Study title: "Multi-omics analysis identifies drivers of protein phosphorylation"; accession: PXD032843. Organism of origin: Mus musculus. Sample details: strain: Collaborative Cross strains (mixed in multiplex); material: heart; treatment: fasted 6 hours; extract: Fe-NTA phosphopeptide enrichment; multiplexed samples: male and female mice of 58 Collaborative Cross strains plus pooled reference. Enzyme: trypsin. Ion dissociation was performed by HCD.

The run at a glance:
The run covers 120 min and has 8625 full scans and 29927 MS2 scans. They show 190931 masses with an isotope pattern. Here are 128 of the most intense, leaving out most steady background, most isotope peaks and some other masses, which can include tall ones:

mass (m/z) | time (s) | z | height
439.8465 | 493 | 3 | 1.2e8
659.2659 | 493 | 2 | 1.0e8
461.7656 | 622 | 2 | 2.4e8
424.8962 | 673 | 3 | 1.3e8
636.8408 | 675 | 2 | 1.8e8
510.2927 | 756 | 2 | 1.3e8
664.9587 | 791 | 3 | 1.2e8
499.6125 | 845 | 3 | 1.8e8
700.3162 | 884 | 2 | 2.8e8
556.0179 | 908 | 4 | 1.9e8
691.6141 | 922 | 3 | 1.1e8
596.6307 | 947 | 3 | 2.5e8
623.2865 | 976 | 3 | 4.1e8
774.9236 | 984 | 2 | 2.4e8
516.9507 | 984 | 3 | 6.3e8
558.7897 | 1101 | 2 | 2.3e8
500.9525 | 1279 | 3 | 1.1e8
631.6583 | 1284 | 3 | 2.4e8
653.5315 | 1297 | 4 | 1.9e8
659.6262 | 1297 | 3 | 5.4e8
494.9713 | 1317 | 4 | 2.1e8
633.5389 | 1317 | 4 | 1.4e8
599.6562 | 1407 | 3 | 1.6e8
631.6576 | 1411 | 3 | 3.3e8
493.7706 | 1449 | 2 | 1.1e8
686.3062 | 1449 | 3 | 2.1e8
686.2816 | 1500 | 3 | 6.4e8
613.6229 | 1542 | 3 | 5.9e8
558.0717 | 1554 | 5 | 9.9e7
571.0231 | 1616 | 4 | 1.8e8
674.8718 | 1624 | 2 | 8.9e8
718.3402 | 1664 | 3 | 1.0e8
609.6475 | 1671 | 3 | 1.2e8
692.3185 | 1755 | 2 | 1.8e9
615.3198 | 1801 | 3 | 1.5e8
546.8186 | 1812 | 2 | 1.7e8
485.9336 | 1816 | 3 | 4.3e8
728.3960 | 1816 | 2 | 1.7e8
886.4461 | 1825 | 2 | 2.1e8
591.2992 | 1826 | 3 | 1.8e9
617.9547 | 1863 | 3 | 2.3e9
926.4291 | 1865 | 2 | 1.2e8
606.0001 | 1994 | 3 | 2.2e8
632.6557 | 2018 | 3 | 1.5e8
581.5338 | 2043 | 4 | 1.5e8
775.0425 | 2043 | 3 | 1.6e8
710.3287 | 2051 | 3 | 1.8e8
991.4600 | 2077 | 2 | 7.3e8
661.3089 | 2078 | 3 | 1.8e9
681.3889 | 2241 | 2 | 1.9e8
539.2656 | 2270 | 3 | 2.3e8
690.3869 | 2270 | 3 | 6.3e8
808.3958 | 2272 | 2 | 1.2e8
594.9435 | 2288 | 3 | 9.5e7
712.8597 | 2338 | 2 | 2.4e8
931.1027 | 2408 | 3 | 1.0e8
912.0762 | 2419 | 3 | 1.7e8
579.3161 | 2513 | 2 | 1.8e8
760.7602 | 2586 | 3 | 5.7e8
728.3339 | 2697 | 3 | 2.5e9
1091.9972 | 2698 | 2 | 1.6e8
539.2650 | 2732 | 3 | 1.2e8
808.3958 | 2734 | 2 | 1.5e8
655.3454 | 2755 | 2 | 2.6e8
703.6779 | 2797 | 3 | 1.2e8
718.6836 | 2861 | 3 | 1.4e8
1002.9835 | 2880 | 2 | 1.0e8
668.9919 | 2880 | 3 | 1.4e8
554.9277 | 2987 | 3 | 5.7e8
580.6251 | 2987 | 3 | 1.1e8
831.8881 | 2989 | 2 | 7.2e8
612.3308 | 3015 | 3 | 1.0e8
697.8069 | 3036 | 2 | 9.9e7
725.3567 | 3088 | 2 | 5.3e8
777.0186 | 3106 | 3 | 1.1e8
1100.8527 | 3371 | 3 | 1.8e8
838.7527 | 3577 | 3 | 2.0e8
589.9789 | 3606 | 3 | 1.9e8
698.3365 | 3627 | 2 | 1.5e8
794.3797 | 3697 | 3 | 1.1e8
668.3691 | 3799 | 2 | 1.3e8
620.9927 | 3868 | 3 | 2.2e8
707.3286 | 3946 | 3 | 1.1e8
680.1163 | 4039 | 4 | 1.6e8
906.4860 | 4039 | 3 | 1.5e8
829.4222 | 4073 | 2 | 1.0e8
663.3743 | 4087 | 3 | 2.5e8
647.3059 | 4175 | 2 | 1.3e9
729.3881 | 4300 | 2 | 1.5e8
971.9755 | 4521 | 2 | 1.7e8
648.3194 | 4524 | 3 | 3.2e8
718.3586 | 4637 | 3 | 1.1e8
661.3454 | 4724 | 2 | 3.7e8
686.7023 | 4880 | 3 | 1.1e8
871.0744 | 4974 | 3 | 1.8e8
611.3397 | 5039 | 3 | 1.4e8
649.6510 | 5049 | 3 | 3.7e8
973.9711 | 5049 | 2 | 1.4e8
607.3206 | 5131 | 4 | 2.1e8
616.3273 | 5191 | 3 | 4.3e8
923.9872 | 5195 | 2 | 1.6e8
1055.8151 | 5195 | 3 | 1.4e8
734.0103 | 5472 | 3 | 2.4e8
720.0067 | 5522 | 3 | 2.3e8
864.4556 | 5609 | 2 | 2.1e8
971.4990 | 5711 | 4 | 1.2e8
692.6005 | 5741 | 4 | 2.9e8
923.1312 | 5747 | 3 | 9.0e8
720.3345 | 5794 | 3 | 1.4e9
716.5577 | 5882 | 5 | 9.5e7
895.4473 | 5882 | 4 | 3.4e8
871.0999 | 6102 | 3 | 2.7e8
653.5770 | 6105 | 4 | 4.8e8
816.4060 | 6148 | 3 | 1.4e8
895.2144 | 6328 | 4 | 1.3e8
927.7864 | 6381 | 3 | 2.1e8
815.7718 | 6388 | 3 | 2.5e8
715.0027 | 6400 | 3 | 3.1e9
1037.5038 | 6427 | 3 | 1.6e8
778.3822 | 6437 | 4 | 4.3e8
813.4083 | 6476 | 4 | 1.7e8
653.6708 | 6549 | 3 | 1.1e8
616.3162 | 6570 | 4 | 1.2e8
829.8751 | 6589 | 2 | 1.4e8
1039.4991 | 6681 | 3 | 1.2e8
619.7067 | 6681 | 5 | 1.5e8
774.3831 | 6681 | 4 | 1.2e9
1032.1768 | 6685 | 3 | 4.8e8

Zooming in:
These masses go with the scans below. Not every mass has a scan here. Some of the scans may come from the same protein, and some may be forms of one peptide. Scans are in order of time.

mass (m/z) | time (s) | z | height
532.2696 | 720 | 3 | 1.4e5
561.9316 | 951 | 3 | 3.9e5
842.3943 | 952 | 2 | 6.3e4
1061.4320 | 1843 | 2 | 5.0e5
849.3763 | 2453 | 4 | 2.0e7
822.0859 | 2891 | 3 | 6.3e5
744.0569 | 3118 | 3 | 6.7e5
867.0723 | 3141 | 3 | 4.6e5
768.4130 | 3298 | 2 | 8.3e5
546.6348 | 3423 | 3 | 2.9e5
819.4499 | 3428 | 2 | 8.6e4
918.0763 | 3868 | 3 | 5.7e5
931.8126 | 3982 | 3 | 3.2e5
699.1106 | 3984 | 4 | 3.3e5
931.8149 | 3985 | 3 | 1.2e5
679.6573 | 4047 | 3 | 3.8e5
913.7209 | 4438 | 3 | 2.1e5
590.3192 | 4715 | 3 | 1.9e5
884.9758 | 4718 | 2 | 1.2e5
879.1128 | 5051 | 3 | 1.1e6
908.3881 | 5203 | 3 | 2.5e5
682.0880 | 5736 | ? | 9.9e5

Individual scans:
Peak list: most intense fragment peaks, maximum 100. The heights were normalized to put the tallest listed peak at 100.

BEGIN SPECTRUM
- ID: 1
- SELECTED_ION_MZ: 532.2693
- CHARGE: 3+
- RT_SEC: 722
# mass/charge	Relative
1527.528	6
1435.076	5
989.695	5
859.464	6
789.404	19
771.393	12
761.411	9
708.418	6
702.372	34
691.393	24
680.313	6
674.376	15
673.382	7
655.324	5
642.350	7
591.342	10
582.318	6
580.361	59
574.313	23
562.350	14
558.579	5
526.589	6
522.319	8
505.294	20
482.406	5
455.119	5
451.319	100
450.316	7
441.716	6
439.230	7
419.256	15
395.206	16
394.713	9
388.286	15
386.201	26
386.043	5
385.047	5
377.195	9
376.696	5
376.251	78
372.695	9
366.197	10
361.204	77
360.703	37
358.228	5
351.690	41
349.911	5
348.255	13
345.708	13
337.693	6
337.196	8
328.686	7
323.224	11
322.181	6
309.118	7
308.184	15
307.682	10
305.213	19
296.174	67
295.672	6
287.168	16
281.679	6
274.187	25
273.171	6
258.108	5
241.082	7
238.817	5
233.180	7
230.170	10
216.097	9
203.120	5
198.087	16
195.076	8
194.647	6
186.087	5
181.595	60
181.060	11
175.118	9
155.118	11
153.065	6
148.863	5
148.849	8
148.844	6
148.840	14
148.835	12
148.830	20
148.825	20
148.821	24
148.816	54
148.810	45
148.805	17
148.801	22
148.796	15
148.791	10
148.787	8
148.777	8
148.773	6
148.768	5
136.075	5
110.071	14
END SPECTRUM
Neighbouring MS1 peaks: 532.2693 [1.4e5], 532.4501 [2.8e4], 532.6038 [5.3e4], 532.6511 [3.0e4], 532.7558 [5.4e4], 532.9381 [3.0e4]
Interpreted peaks: 451.32: y1 | 580.36: y2 | 708.42: y3 | 376.25: b1 | 505.29: b2 | 562.35: y2-H2O | 281.68: y2-H2O(2+) | 691.39: y3-NH3 | 345.71: y3-H2O(2+) | 574.31: b3-H3PO4 | 702.37: b4-H3PO4 | 789.40: b5-H3PO4 | 348.26: a1 | 526.59: p-NH3(3+) | 305.21: intact tag
Leading candidate: [+304.2071]-AES[+79.9663]QSQEK[+304.2071] [80%]
Protein: SH3 and PX domain-containing protein 2A (Sh3pxd2a, O89032), if the peptide is right

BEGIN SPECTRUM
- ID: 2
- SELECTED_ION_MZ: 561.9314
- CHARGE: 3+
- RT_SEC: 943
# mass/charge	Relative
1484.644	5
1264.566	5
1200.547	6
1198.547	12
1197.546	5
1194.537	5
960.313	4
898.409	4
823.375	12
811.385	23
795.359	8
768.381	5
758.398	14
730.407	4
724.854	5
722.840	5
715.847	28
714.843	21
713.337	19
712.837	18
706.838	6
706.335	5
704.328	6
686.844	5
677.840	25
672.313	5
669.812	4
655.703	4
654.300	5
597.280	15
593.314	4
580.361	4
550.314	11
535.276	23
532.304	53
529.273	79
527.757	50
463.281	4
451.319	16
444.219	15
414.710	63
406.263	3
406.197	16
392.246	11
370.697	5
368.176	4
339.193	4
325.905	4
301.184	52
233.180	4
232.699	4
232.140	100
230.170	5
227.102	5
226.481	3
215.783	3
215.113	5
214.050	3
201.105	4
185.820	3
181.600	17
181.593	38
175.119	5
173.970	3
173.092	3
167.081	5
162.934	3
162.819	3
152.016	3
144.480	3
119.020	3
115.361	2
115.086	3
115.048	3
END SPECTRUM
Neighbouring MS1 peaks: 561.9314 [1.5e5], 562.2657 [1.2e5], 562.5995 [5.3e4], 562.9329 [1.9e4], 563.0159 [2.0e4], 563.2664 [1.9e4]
Interpreted peaks: 175.12: y1 | 232.14: y2 | 444.22: y4 | 414.71: y7(2+) | 527.76: y9(2+) | 392.25: b1 | 463.28: b2 | 215.11: y2-NH3 | 811.39: y7-NH3 | 406.20: y7-NH3(2+) | 532.30: b3-H3PO4 | 758.40: b5-H3PO4 | 677.84: b10-H3PO4(2+) | 529.27: p-H3PO4(3+) | 227.10: internal PE | 597.28: internal PMRPD | 654.30: internal PMRPDG
Leading candidate: [+304.2071]-SAS[+79.9663]PEPMRPDGR [99%]
Protein: Isoform Alpha of Nectin-2 (Nectin2, P32507-2) (or a close relative)

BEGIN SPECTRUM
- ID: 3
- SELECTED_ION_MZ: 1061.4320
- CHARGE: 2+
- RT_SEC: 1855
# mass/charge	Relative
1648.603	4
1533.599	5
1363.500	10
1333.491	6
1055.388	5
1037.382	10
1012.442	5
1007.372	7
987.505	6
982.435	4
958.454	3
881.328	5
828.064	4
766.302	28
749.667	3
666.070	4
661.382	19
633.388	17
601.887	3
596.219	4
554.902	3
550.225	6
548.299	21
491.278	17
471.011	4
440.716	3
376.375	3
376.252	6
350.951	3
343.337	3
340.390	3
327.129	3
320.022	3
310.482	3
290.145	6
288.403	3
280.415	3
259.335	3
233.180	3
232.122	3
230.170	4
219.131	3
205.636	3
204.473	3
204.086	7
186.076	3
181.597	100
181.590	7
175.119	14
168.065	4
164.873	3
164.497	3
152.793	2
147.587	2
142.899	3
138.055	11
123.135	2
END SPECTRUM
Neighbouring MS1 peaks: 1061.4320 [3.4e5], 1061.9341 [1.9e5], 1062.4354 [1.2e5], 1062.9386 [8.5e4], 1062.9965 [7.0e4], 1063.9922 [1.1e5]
Interpreted peaks: 175.12: y1 | 290.15: y2 | 550.23: y4 | 766.30: y6 | 881.33: y7 | 376.25: b1 | 491.28: b2 | 548.30: b3 | 661.38: b4 | 987.51: b7 | 1037.38: y9-H3PO4 | 1363.50: y12-H3PO4 | 1533.60: y14-H3PO4 | 633.39: a4 | 1012.44: p-H3PO4(2+) | 327.13: internal PND
Leading candidate: [+304.2071]-ADGIPNDSS[+79.9663]DSEMEDR [50%] or [+304.2071]-ADGIPNDS[+79.9663]SDSEMEDR [50%]
Protein: 3'-5' RNA helicase YTHDC2 (Ythdc2, B2RR83)

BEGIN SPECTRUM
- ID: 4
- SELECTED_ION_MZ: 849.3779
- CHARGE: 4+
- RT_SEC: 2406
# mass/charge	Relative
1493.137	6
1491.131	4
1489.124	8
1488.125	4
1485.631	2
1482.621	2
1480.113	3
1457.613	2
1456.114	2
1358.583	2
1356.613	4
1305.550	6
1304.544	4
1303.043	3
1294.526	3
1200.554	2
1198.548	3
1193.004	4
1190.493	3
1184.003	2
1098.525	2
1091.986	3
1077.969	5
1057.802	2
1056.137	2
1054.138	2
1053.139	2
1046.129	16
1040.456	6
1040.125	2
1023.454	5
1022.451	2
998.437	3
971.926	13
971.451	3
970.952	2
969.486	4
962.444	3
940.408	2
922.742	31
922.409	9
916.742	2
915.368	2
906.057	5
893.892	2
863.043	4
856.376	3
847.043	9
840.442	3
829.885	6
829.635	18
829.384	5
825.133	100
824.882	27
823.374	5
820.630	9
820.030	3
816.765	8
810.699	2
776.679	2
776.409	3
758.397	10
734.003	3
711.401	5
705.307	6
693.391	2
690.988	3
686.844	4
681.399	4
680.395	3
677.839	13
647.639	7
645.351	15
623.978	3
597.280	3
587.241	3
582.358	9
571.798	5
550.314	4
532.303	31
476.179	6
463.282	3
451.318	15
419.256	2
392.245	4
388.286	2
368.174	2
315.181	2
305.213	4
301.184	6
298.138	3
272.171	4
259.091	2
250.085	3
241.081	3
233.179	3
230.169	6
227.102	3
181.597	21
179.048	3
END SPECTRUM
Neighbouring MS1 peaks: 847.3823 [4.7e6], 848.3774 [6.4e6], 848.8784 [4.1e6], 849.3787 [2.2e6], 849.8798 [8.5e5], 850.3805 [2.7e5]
Interpreted peaks: 451.32: y1 | 582.36: y2 | 711.40: y3 | 840.44: y4 | 969.49: y5 | 1098.53: y6 | 1356.61: y8 | 971.93: y13(2+) | 1077.97: y15(2+) | 847.04: y18(3+) | 922.41: y20(3+) | 392.25: b1 | 463.28: b2 | 856.38: b5 | 693.39: y3-H2O | 1457.61: y21-H2O(2+) | 532.30: b3-H3PO4 | 758.40: b5-H3PO4 | 571.80: b8-H3PO4(2+) | 677.84: b10-H3PO4(2+) | 970.95: b15-H3PO4(2+) | 824.88: p-H3PO4(4+) | 597.28: internal PMRPD | 305.21: intact tag | 825.13: p-H3PO4(4+) 13C | 971.45: b15-H3PO4(2+) 13C
Leading candidate: [+304.2071]-SAS[+79.9663]PEPMRPDGREEDEEEEEEMK[+304.2071] [99%]
Protein: Isoform Alpha of Nectin-2 (Nectin2, P32507-2) (or a close relative)

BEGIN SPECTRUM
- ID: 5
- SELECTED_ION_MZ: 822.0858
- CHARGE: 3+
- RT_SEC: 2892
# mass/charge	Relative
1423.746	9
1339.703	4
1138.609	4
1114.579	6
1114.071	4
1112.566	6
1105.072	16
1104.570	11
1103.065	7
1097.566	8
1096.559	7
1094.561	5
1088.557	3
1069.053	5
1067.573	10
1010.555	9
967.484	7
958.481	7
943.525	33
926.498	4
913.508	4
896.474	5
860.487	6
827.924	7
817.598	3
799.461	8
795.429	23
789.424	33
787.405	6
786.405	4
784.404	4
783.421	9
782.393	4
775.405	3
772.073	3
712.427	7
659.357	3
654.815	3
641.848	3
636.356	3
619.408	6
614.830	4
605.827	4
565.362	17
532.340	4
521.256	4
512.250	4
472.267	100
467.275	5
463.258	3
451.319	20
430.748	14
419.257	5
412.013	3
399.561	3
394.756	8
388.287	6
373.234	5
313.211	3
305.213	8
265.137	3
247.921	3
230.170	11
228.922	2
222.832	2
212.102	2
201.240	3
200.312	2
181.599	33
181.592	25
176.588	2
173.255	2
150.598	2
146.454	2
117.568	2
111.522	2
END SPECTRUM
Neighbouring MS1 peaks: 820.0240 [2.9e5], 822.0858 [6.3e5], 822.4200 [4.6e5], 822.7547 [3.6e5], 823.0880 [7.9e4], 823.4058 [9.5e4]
Interpreted peaks: 451.32: y1 | 565.36: y2 | 712.43: y3 | 799.46: y4 | 913.51: y5 | 1010.56: y6 | 1067.57: y7 | 1138.61: y8 | 1423.75: y11 | 419.26: b1 | 532.34: b2 | 373.23: b4(2+) | 860.49: b5 | 430.75: b5(2+) | 521.26: b6(2+) | 896.47: y5-NH3 | 943.53: b6-H3PO4 | 472.27: b6-H3PO4(2+) | 512.25: b6-H2O(2+) | 614.83: b9-H3PO4(2+) | 654.82: b9-H2O(2+) | 784.40: b13-H3PO4(2+) | 827.92: b14-H3PO4(2+) | 958.48: b16-H3PO4(2+) | 789.42: p-H3PO4(3+) | 212.10: internal PN | 305.21: intact tag
Leading candidate: [+304.2071]-NIGRDT[+79.9663]PTSAGPNSFNK[+304.2071] [99%]
Protein: PEST proteolytic signal-containing nuclear protein (Pcnp, Q6P8I4)

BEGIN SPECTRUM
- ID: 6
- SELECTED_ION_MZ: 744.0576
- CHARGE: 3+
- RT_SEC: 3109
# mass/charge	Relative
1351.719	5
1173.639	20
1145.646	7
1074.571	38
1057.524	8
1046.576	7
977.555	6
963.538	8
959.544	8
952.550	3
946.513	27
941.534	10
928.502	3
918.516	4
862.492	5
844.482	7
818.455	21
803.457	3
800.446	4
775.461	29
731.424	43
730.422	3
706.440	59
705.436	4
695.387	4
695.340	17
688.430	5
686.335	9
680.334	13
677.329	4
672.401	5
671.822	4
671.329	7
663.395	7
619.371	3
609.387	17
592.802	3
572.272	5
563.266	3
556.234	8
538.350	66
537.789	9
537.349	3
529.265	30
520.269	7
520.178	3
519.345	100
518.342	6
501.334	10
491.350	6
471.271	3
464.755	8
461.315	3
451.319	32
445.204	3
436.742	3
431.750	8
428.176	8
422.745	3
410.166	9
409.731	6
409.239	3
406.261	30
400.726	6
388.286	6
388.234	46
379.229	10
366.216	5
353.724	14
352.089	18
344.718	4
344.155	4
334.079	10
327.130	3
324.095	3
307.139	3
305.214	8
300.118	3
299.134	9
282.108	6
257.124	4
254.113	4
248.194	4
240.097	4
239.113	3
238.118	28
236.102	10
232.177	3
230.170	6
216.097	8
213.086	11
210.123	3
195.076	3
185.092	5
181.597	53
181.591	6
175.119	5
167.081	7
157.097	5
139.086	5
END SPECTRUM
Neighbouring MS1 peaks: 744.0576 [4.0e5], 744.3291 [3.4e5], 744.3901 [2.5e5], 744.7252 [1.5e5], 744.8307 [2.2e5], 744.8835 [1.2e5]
Interpreted peaks: 451.32: y1 | 538.35: y2 | 609.39: y3 | 706.44: y4 | 353.72: y4(2+) | 1057.52: y7 | 529.27: y7(2+) | 406.26: b1 | 519.35: b2 | 731.42: b4 | 818.46: b5 | 946.51: b6 | 1074.57: b7 | 1173.64: b8 | 688.43: y4-H2O | 344.72: y4-H2O(2+) | 775.46: y5-H3PO4 | 388.23: y5-H3PO4(2+) | 862.49: y6-H3PO4 | 431.75: y6-H3PO4(2+) | 959.54: y7-H3PO4 | 501.33: b2-H2O | 800.45: b5-H2O | 928.50: b6-H2O | 491.35: a2 | 918.52: a6 | 1046.58: a7 | 1145.65: a8 | 157.10: internal PS-CO | 167.08: internal PS-H2O | 185.09: internal PS | 213.09: internal PD | 216.10: internal SQ | 257.12: internal QQ | 282.11: internal PDS-H2O | 300.12: internal PDS | 334.08: internal PSS[+79.9663]-H2O | 344.16: internal SQQ | 352.09: internal PSS[+79.9663] | 428.18: internal PDSQ | 520.18: internal PSS[+79.9663]PA | 556.23: internal PDSQQ | 305.21: intact tag
Leading candidate: [+304.2071]-TLPDSQQVPSS[+79.9663]PASK[+304.2071] [98%]
Protein: Regulator of G-protein signaling 12 (Rgs12, Q8CGE9)

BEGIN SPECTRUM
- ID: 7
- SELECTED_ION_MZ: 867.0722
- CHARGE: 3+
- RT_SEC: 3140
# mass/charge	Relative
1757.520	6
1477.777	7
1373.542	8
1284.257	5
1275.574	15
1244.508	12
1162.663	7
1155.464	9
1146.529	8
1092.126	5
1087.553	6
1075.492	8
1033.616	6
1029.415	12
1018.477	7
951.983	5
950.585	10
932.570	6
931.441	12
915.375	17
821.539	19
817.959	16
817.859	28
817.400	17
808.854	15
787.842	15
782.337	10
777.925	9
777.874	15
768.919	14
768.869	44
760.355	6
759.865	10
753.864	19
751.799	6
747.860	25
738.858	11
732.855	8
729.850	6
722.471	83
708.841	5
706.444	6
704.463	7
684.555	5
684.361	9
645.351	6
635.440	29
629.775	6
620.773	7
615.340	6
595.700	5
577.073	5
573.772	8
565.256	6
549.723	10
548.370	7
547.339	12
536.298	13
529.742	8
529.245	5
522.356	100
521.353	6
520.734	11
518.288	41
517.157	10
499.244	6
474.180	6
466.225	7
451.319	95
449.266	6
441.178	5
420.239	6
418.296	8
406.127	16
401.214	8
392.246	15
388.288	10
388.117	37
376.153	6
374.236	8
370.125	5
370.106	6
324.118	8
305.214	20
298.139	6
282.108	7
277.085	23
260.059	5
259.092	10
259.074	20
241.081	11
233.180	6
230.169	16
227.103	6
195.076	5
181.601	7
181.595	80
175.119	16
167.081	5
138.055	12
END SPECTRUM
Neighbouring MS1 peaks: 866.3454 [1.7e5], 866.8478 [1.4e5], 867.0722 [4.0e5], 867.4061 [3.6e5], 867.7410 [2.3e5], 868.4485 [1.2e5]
Interpreted peaks: 451.32: y1 | 522.36: y2 | 635.44: y3 | 722.47: y4 | 821.54: y5 | 950.59: y6 | 392.25: b1 | 449.27: b2 | 915.38: b6 | 1029.42: b7 | 1244.51: b10 | 1373.54: b11 | 704.46: y4-H2O | 932.57: y6-H2O | 1033.62: y7-CH4SO | 1162.66: y8-CH4SO | 518.29: b3-H3PO4 | 615.34: b4-H3PO4 | 782.34: b5-H2O | 817.40: b6-H3PO4 | 931.44: b7-H3PO4 | 1018.48: b8-H3PO4 | 1075.49: b9-H3PO4 | 1155.46: b9-H2O | 1146.53: b10-H3PO4 | 1275.57: b11-H3PO4 | 376.15: internal M[+15.9949]EV | 388.12: internal EEM[+15.9949]-H2O | 406.13: internal EEM[+15.9949] | 305.21: intact tag
Leading candidate: [+304.2071]-SGS[+79.9663]PSDNSGAEEM[+15.9949]EVSLAK[+304.2071] [65%] or [+304.2071]-SGSPS[+79.9663]DNSGAEEM[+15.9949]EVSLAK[+304.2071] [35%]
Protein: RAC-alpha serine/threonine-protein kinase (Akt1, P31750)

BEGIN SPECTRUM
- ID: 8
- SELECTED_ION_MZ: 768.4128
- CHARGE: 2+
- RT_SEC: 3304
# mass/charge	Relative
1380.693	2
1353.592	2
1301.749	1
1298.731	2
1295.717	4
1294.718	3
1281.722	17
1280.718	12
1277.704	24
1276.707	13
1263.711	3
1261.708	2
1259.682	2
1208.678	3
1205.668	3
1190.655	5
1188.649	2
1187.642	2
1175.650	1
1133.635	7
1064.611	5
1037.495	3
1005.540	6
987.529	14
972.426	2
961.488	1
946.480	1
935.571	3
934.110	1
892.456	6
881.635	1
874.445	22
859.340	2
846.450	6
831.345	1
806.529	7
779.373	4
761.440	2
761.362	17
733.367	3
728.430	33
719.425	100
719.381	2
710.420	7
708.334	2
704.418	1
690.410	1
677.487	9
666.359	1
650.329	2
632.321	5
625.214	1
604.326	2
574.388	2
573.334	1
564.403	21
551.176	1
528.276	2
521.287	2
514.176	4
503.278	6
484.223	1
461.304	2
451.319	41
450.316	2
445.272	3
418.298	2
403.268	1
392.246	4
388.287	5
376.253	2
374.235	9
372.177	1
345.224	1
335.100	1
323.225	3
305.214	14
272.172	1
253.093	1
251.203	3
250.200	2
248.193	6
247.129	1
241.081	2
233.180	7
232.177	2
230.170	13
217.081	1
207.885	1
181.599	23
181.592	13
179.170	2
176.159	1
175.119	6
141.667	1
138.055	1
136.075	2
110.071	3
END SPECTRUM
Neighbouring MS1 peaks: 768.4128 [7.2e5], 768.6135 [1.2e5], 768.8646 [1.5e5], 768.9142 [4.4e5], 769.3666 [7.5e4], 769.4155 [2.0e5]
Interpreted peaks: 451.32: y1 | 564.40: y2 | 677.49: y3 | 806.53: y4 | 935.57: y5 | 1064.61: y6 | 859.34: b4 | 972.43: b5 | 503.28: b2-H3PO4 | 632.32: b3-H3PO4 | 761.36: b4-H3PO4 | 874.45: b5-H3PO4 | 987.53: b6-H3PO4 | 831.35: a4 | 719.43: p-H3PO4(2+) | 372.18: internal EEI | 305.21: intact tag
Leading candidate: [+304.2071]-S[+79.9663]EEEIIK[+304.2071] [99%]
Protein: Astrocytic phosphoprotein PEA-15 (Pea15, Q62048)

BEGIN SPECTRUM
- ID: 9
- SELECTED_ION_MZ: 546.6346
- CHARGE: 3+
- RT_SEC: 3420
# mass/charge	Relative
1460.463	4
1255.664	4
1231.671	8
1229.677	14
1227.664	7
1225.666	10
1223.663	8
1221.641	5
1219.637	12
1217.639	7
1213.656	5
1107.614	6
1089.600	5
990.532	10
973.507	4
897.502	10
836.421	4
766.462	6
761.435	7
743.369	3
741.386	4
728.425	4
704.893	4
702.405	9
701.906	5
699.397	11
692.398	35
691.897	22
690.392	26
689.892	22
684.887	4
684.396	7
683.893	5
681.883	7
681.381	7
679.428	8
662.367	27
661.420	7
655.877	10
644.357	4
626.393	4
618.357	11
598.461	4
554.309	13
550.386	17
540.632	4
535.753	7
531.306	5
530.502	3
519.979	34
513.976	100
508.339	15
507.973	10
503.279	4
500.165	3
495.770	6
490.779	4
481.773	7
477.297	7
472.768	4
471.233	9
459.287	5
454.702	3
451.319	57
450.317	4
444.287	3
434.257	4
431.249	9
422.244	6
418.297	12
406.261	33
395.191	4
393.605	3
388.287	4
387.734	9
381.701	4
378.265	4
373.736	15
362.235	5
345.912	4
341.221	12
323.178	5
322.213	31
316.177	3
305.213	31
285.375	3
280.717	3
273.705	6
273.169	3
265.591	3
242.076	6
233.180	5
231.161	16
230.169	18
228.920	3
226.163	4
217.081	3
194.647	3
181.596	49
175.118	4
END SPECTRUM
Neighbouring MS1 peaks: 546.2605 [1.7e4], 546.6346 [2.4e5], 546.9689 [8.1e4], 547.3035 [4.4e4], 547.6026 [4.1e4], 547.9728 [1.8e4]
Interpreted peaks: 451.32: y1 | 226.16: y1(2+) | 550.39: y2 | 679.43: y3 | 766.46: y4 | 897.50: y5 | 231.16: b1(2+) | 661.42: y3-H2O | 322.21: b3-H3PO4(2+) | 387.73: b4-H3PO4(2+) | 431.25: b5-H3PO4(2+) | 471.23: b5-H2O(2+) | 990.53: b6-H3PO4 | 495.77: b6-H3PO4(2+) | 535.75: b6-H2O(2+) | 1089.60: b7-H3PO4 | 513.98: p-H3PO4(3+) | 540.63: p-H2O(3+) | 305.21: intact tag
Leading candidate: [+304.2071]-RLS[+79.9663]MSEVK[+304.2071] [99%]
Protein: Disks large homolog 5 (Dlg5, E9Q9R9)

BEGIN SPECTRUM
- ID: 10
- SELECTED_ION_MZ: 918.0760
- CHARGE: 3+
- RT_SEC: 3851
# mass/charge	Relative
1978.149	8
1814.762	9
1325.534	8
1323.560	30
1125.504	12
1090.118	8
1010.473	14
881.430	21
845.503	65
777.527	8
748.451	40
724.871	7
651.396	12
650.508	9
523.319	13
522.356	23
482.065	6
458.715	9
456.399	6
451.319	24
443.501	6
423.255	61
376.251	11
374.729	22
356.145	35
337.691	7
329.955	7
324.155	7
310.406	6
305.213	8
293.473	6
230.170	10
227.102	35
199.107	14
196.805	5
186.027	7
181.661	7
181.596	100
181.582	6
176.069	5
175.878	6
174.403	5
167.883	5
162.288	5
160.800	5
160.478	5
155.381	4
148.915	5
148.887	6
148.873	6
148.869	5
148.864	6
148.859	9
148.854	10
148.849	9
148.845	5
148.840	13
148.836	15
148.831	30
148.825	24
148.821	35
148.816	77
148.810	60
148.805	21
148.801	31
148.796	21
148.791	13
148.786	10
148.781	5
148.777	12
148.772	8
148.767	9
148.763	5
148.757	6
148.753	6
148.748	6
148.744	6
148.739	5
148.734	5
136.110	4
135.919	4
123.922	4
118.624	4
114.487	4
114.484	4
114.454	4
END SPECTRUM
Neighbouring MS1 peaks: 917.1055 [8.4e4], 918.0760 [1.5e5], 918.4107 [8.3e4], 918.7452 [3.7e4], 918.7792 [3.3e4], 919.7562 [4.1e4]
Interpreted peaks: 451.32: y1 | 522.36: y2 | 651.40: y3 | 748.45: y4 | 374.73: y4(2+) | 845.50: y5 | 423.26: y5(2+) | 376.25: b1 | 523.32: b2 | 881.43: b5 | 1010.47: b6 | 1125.50: b7 | 1323.56: b9-H3PO4 | 324.16: internal PPE | 356.15: internal EPE | 305.21: intact tag
Leading candidate: [+304.2071]-AFNEDEDS[+79.9663]EPEEMPPEAK[+304.2071] [99%]
Protein: PEST proteolytic signal-containing nuclear protein (Pcnp, Q6P8I4)

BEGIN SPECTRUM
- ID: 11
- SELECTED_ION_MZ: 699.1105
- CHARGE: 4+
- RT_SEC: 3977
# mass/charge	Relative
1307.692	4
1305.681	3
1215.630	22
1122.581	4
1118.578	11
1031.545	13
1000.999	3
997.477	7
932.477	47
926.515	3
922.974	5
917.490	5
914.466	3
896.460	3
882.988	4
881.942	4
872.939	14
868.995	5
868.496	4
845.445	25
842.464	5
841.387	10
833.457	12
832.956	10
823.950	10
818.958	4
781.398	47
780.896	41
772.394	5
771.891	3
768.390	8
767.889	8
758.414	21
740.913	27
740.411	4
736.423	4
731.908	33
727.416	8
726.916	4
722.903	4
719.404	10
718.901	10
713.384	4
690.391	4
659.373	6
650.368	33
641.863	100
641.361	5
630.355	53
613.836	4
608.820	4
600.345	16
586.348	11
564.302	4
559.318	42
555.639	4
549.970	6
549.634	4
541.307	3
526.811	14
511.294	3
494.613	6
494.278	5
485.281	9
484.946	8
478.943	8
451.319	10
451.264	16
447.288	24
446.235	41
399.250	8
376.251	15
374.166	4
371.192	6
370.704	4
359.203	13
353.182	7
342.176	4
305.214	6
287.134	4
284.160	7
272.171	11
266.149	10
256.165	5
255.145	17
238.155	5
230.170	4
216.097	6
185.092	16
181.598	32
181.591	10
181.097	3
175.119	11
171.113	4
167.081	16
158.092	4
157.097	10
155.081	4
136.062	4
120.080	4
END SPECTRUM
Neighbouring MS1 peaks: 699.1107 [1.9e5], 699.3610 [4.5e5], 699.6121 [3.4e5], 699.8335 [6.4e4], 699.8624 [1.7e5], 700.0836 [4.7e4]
Interpreted peaks: 175.12: y1 | 272.17: y2 | 359.20: y3 | 446.24: y4 | 559.32: y5 | 630.36: y6 | 758.41: y7 | 845.45: y8 | 932.48: y9 | 1031.55: y10 | 1118.58: y11 | 1215.63: y12 | 376.25: b1 | 447.29: b2 | 399.25: b5(2+) | 526.81: b8(2+) | 600.35: b9(2+) | 881.94: b14(2+) | 158.09: y1-NH3 | 255.15: y2-NH3 | 342.18: y3-NH3 | 541.31: y5-H2O | 370.70: y7-H2O(2+) | 914.47: y9-H2O | 641.86: b10-H3PO4(2+) | 690.39: b11-H3PO4(2+) | 740.91: b12-H3PO4(2+) | 780.90: b12-H2O(2+) | 832.96: b14-H3PO4(2+) | 872.94: b14-H2O(2+) | 155.08: internal PG | 157.10: internal PS-CO | 167.08: internal PS-H2O | 185.09: internal PS | 216.10: internal SQ | 266.15: internal APP | 284.16: internal PSV | 287.13: internal SQA | 371.19: internal PSVS | 374.17: internal SSQA | 120.08: imm. F | 305.21: intact tag | 781.40: b12-H2O(2+) 13C | 833.46: b14-H3PO4(2+) 13C
Leading candidate: [+304.2071]-AAPPRPGTFT[+79.9663]PTPSVSSQALSSPR [98%]
Protein: Endothelial cell-selective adhesion molecule (Esam, Q925F2)

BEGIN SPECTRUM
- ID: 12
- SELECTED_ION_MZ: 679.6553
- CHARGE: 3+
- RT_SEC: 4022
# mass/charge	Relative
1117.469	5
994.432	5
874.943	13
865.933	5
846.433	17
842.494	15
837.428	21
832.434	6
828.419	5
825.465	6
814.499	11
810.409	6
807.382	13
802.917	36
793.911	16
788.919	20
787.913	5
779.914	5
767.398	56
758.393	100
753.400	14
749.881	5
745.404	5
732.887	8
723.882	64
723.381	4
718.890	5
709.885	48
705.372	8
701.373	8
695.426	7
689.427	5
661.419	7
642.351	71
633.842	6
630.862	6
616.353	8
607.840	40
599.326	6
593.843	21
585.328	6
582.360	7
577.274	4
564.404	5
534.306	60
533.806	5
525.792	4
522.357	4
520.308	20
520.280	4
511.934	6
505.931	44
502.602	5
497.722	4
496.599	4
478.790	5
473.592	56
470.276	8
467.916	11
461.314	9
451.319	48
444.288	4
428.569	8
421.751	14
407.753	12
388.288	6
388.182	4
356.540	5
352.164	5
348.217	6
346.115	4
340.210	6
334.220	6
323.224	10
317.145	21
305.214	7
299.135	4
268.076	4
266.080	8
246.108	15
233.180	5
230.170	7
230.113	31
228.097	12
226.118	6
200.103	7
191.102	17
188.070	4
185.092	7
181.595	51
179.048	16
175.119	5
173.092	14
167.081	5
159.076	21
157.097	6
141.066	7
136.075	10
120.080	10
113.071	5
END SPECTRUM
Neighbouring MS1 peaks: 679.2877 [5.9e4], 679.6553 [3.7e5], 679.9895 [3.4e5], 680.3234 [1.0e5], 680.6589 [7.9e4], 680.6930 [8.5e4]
Interpreted peaks: 191.10: y2 | 461.31: b1 | 695.43: b3 | 348.22: b3(2+) | 842.49: b4 | 421.75: b4(2+) | 470.28: b5(2+) | 534.31: b6(2+) | 607.84: b7(2+) | 173.09: y2-H2O | 230.11: y3-H2O | 317.15: y4-H2O | 388.18: y5-H2O | 825.47: b4-NH3 | 525.79: b6-NH3(2+) | 599.33: b7-NH3(2+) | 642.35: b8-H3PO4(2+) | 723.88: b9-H3PO4(2+) | 767.40: b10-H3PO4(2+) | 807.38: b10-H2O(2+) | 802.92: b11-H3PO4(2+) | 846.43: b12-H3PO4(2+) | 874.94: b13-H3PO4(2+) | 814.50: a4 | 228.10: internal SAS-H2O | 246.11: internal SAS | 120.08: imm. F | 136.08: imm. Y | 305.21: intact tag
Leading candidate: [+304.2071]-RPHFPQFS[+79.9663]YSASGTA [98%]
Protein: RAC-alpha serine/threonine-protein kinase (Akt1, P31750)

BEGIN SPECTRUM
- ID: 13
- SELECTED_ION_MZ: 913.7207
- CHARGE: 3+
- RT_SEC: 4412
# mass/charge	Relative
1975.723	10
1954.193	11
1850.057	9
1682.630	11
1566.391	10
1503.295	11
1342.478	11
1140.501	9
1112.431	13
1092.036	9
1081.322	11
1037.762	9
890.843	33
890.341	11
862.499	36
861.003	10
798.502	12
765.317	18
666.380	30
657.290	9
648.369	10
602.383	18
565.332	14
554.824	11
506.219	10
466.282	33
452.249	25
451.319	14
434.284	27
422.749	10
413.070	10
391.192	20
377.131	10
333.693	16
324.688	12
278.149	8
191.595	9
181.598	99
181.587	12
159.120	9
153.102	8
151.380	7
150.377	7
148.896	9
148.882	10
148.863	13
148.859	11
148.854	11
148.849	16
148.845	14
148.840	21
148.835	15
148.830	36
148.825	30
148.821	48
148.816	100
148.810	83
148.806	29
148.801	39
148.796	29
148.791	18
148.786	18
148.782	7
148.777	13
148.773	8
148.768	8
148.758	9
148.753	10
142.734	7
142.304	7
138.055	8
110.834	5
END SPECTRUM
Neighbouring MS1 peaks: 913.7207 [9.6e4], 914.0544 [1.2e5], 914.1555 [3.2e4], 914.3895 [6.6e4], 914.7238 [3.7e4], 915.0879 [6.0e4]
Interpreted peaks: 391.19: y3 | 506.22: y4 | 765.32: y6 | 1112.43: y9 | 1342.48: y11 | 1682.63: y14 | 890.34: y15(2+) | 452.25: b1 | 565.33: b2 | 666.38: b3 | 602.38: b3-CH4SO | 648.37: b3-H2O | 862.50: b5-H3PO4
Leading candidate: [+304.2071]-M[+15.9949]ITIT[+79.9663]PPDQDDSMEC[+57.0215]VDSER [99%]
Protein: RAC-alpha serine/threonine-protein kinase (Akt1, P31750)

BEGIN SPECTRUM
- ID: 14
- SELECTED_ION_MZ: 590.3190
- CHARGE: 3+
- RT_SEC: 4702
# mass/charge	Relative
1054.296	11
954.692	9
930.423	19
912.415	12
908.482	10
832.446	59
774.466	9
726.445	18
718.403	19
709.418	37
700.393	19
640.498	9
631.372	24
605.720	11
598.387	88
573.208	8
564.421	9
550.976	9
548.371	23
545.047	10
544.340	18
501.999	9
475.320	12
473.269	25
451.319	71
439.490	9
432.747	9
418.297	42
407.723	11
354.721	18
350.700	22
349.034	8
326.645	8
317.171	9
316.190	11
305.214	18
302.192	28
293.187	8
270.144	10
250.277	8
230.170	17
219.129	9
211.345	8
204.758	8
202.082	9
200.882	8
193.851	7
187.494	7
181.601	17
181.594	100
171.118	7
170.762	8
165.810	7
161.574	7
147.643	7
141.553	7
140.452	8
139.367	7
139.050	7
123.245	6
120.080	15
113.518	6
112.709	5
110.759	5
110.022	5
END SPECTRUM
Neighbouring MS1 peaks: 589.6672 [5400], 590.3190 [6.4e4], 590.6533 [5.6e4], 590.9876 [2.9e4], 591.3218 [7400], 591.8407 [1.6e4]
Interpreted peaks: 451.32: y1 | 598.39: y2 | 726.45: y3 | 418.30: b1 | 475.32: b2 | 930.42: b6 | 709.42: y3-NH3 | 544.34: b3-H3PO4 | 631.37: b4-H3PO4 | 718.40: b5-H3PO4 | 832.45: b6-H3PO4 | 912.42: b6-H2O | 202.08: internal SN | 120.08: imm. F | 305.21: intact tag
Leading candidate: [+304.2071]-LGS[+79.9663]SSNLQFK[+304.2071] [85%] or [+304.2071]-LGSS[+79.9663]SNLQFK[+304.2071] [15%]
Protein: Disks large homolog 5 (Dlg5, E9Q9R9)

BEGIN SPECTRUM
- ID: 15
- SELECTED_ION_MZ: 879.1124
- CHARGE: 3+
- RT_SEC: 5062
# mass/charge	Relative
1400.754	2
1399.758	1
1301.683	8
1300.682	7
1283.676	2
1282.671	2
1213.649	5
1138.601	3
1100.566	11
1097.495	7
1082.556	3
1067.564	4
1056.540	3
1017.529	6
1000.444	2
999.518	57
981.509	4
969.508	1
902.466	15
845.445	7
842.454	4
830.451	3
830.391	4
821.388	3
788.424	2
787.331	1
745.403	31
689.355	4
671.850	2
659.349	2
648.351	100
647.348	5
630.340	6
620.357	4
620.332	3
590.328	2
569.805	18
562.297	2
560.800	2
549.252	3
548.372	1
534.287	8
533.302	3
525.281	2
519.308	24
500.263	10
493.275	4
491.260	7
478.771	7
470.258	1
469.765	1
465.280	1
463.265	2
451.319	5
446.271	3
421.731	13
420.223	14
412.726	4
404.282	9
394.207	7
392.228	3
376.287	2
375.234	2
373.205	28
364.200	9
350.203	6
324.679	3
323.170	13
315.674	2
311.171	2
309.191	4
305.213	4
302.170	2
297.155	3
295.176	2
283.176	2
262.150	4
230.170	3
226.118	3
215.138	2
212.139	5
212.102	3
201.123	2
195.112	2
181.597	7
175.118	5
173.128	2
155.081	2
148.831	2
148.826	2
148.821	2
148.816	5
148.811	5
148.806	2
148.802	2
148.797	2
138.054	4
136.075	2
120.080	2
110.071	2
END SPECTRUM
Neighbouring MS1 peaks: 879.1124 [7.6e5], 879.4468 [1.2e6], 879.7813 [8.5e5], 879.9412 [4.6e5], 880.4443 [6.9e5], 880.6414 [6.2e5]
Interpreted peaks: 175.12: y1 | 262.15: y2 | 375.23: y3 | 446.27: y4 | 533.30: y5 | 620.33: y6 | 787.33: y7 | 1000.44: y10 | 1097.50: y11 | 549.25: y11(2+) | 404.28: b1 | 519.31: b2 | 648.35: b3 | 745.40: b4 | 842.45: b5 | 1067.56: b7 | 1138.60: b8 | 689.36: y7-H3PO4 | 788.42: y8-H3PO4 | 845.45: y9-H3PO4 | 902.47: y10-H3PO4 | 999.52: y11-H3PO4 | 500.26: y11-H3PO4(2+) | 1100.57: y12-H3PO4 | 1213.65: y13-H3PO4 | 1300.68: y14-H3PO4 | 1399.76: y15-H3PO4 | 630.34: b3-H2O | 376.29: a1 | 620.36: a3 | 155.08: internal PG | 173.13: internal SL-CO | 195.11: internal PP | 201.12: internal SL | 212.10: internal PGG | 215.14: internal LT | 226.12: internal PQ | 297.16: internal PQA | 302.17: internal SLT | 311.17: internal PGGV | 323.17: internal PPQ | 394.21: internal PPQA | 420.22: internal PPPQ | 491.26: internal PPPQA | 493.28: internal PPQAV | 590.33: internal PPPQAV | 305.21: intact tag | 1301.68: y14-H3PO4 13C | 1400.75: y15-H3PO4 13C
Leading candidate: [+304.2071]-VDEPPPQAVSLTPGGVS[+79.9663]SSALSR [95%] or [+304.2071]-VDEPPPQAVSLTPGGVSS[+79.9663]SALSR [5%]
Protein: Endothelial cell-selective adhesion molecule (Esam, Q925F2)

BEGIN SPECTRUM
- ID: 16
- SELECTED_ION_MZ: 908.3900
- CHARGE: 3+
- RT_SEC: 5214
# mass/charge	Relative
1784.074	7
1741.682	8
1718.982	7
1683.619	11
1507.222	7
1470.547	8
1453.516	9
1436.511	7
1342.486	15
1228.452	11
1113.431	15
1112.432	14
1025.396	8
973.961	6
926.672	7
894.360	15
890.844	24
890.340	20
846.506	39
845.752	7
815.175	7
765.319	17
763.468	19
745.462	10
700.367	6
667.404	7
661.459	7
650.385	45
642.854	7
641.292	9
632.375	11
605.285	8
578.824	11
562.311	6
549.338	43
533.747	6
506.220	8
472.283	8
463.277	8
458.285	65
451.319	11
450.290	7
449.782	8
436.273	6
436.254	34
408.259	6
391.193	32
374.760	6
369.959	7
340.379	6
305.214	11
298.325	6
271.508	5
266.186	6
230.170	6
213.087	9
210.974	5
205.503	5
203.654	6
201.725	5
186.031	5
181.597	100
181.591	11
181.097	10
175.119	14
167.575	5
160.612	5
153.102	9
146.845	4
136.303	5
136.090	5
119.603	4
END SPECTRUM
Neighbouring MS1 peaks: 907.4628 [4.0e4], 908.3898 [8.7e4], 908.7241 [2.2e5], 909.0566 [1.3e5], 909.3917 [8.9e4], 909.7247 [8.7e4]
Against scan 13, this peptide measures about 15.99 Da lighter. Recurring here: scan 13's y3, y4, y6, y9, y11 and y15(2+). Moved by the same mass: that scan's b1 to 436.25, b2 to 549.34, b3 to 650.39.
Interpreted peaks: 175.12: y1 | 391.19: y3 | 506.22: y4 | 605.29: y5 | 765.32: y6 | 894.36: y7 | 1025.40: y8 | 1112.43: y9 | 1342.49: y11 | 1470.55: y12 | 890.34: y15(2+) | 436.25: b1 | 549.34: b2 | 650.39: b3 | 763.47: b4 | 1453.52: y12-NH3 | 632.38: b3-H2O | 745.46: b4-H2O | 846.51: b5-H3PO4 | 408.26: a1 | 213.09: internal PD | 305.21: intact tag | 890.84: y15(2+) 13C | 1113.43: y9 13C
Leading candidate: [+304.2071]-MITIT[+79.9663]PPDQDDSMEC[+57.0215]VDSER [99%]
Protein: RAC-alpha serine/threonine-protein kinase (Akt1, P31750)

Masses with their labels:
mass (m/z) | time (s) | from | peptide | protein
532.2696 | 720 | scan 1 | [+304.2071]-AES[+79.9663]QSQEK[+304.2071] (uncertain) | Sh3pxd2a, if the peptide is right
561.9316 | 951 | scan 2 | [+304.2071]-SAS[+79.9663]PEPMRPDGR | Nectin2 (or a close relative)
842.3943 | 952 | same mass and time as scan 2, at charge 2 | [+304.2071]-SAS[+79.9663]PEPMRPDGR | Nectin2 (or a close relative)
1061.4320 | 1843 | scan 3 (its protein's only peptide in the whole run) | [+304.2071]-ADGIPNDSS[+79.9663]DSEMEDR (site uncertain) | Ythdc2 (rests on one peptide)
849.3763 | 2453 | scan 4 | [+304.2071]-SAS[+79.9663]PEPMRPDGREEDEEEEEEMK[+304.2071] | Nectin2 (or a close relative)
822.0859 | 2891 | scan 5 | [+304.2071]-NIGRDT[+79.9663]PTSAGPNSFNK[+304.2071] | Pcnp
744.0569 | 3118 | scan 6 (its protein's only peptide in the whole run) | [+304.2071]-TLPDSQQVPSS[+79.9663]PASK[+304.2071] | Rgs12 (rests on one peptide)
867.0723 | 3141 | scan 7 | [+304.2071]-SGS[+79.9663]PSDNSGAEEM[+15.9949]EVSLAK[+304.2071] (site uncertain) | Akt1
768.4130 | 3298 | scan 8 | [+304.2071]-S[+79.9663]EEEIIK[+304.2071] | Pea15
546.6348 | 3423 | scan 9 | [+304.2071]-RLS[+79.9663]MSEVK[+304.2071] | Dlg5
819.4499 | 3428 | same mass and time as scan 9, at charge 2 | [+304.2071]-RLS[+79.9663]MSEVK[+304.2071] | Dlg5
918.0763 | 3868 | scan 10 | [+304.2071]-AFNEDEDS[+79.9663]EPEEMPPEAK[+304.2071] | Pcnp
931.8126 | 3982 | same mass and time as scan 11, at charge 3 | [+304.2071]-AAPPRPGTFT[+79.9663]PTPSVSSQALSSPR | Esam
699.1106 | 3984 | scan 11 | [+304.2071]-AAPPRPGTFT[+79.9663]PTPSVSSQALSSPR | Esam
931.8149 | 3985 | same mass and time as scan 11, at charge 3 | [+304.2071]-AAPPRPGTFT[+79.9663]PTPSVSSQALSSPR | Esam
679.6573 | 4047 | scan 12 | [+304.2071]-RPHFPQFS[+79.9663]YSASGTA | Akt1
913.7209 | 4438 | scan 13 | [+304.2071]-M[+15.9949]ITIT[+79.9663]PPDQDDSMEC[+57.0215]VDSER | Akt1
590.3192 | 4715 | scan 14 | [+304.2071]-LGS[+79.9663]SSNLQFK[+304.2071] (site uncertain) | Dlg5
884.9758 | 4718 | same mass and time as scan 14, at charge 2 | [+304.2071]-LGS[+79.9663]SSNLQFK[+304.2071] (site uncertain) | Dlg5
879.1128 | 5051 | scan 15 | [+304.2071]-VDEPPPQAVSLTPGGVS[+79.9663]SSALSR (site uncertain) | Esam
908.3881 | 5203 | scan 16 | [+304.2071]-MITIT[+79.9663]PPDQDDSMEC[+57.0215]VDSER | Akt1
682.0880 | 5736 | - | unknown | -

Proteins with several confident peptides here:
- Scans 2 and 4: 2 peptides of Isoform Alpha of Nectin-2 (Nectin2, P32507-2). These scans cover residues 412-434 of its 467 residues. Each could also come from a close relative.
- Scans 5 and 10: 2 peptides of PEST proteolytic signal-containing nuclear protein (Pcnp, Q6P8I4). These scans cover residues 112-129 and 134-150 of its 178 residues.
- Scans 7, 12, 13 and 16: 3 peptides of RAC-alpha serine/threonine-protein kinase (Akt1, P31750). These scans cover residues 122-140 and 446-480 of its 480 residues.
- Scans 9 and 14: 2 peptides of Disks large homolog 5 (Dlg5, E9Q9R9). These scans cover residues 1261-1270 and 1667-1674 of its 1921 residues.
- Scans 11 and 15: 2 peptides of Endothelial cell-selective adhesion molecule (Esam, Q925F2). These scans cover residues 327-350 and 354-376 of its 394 residues.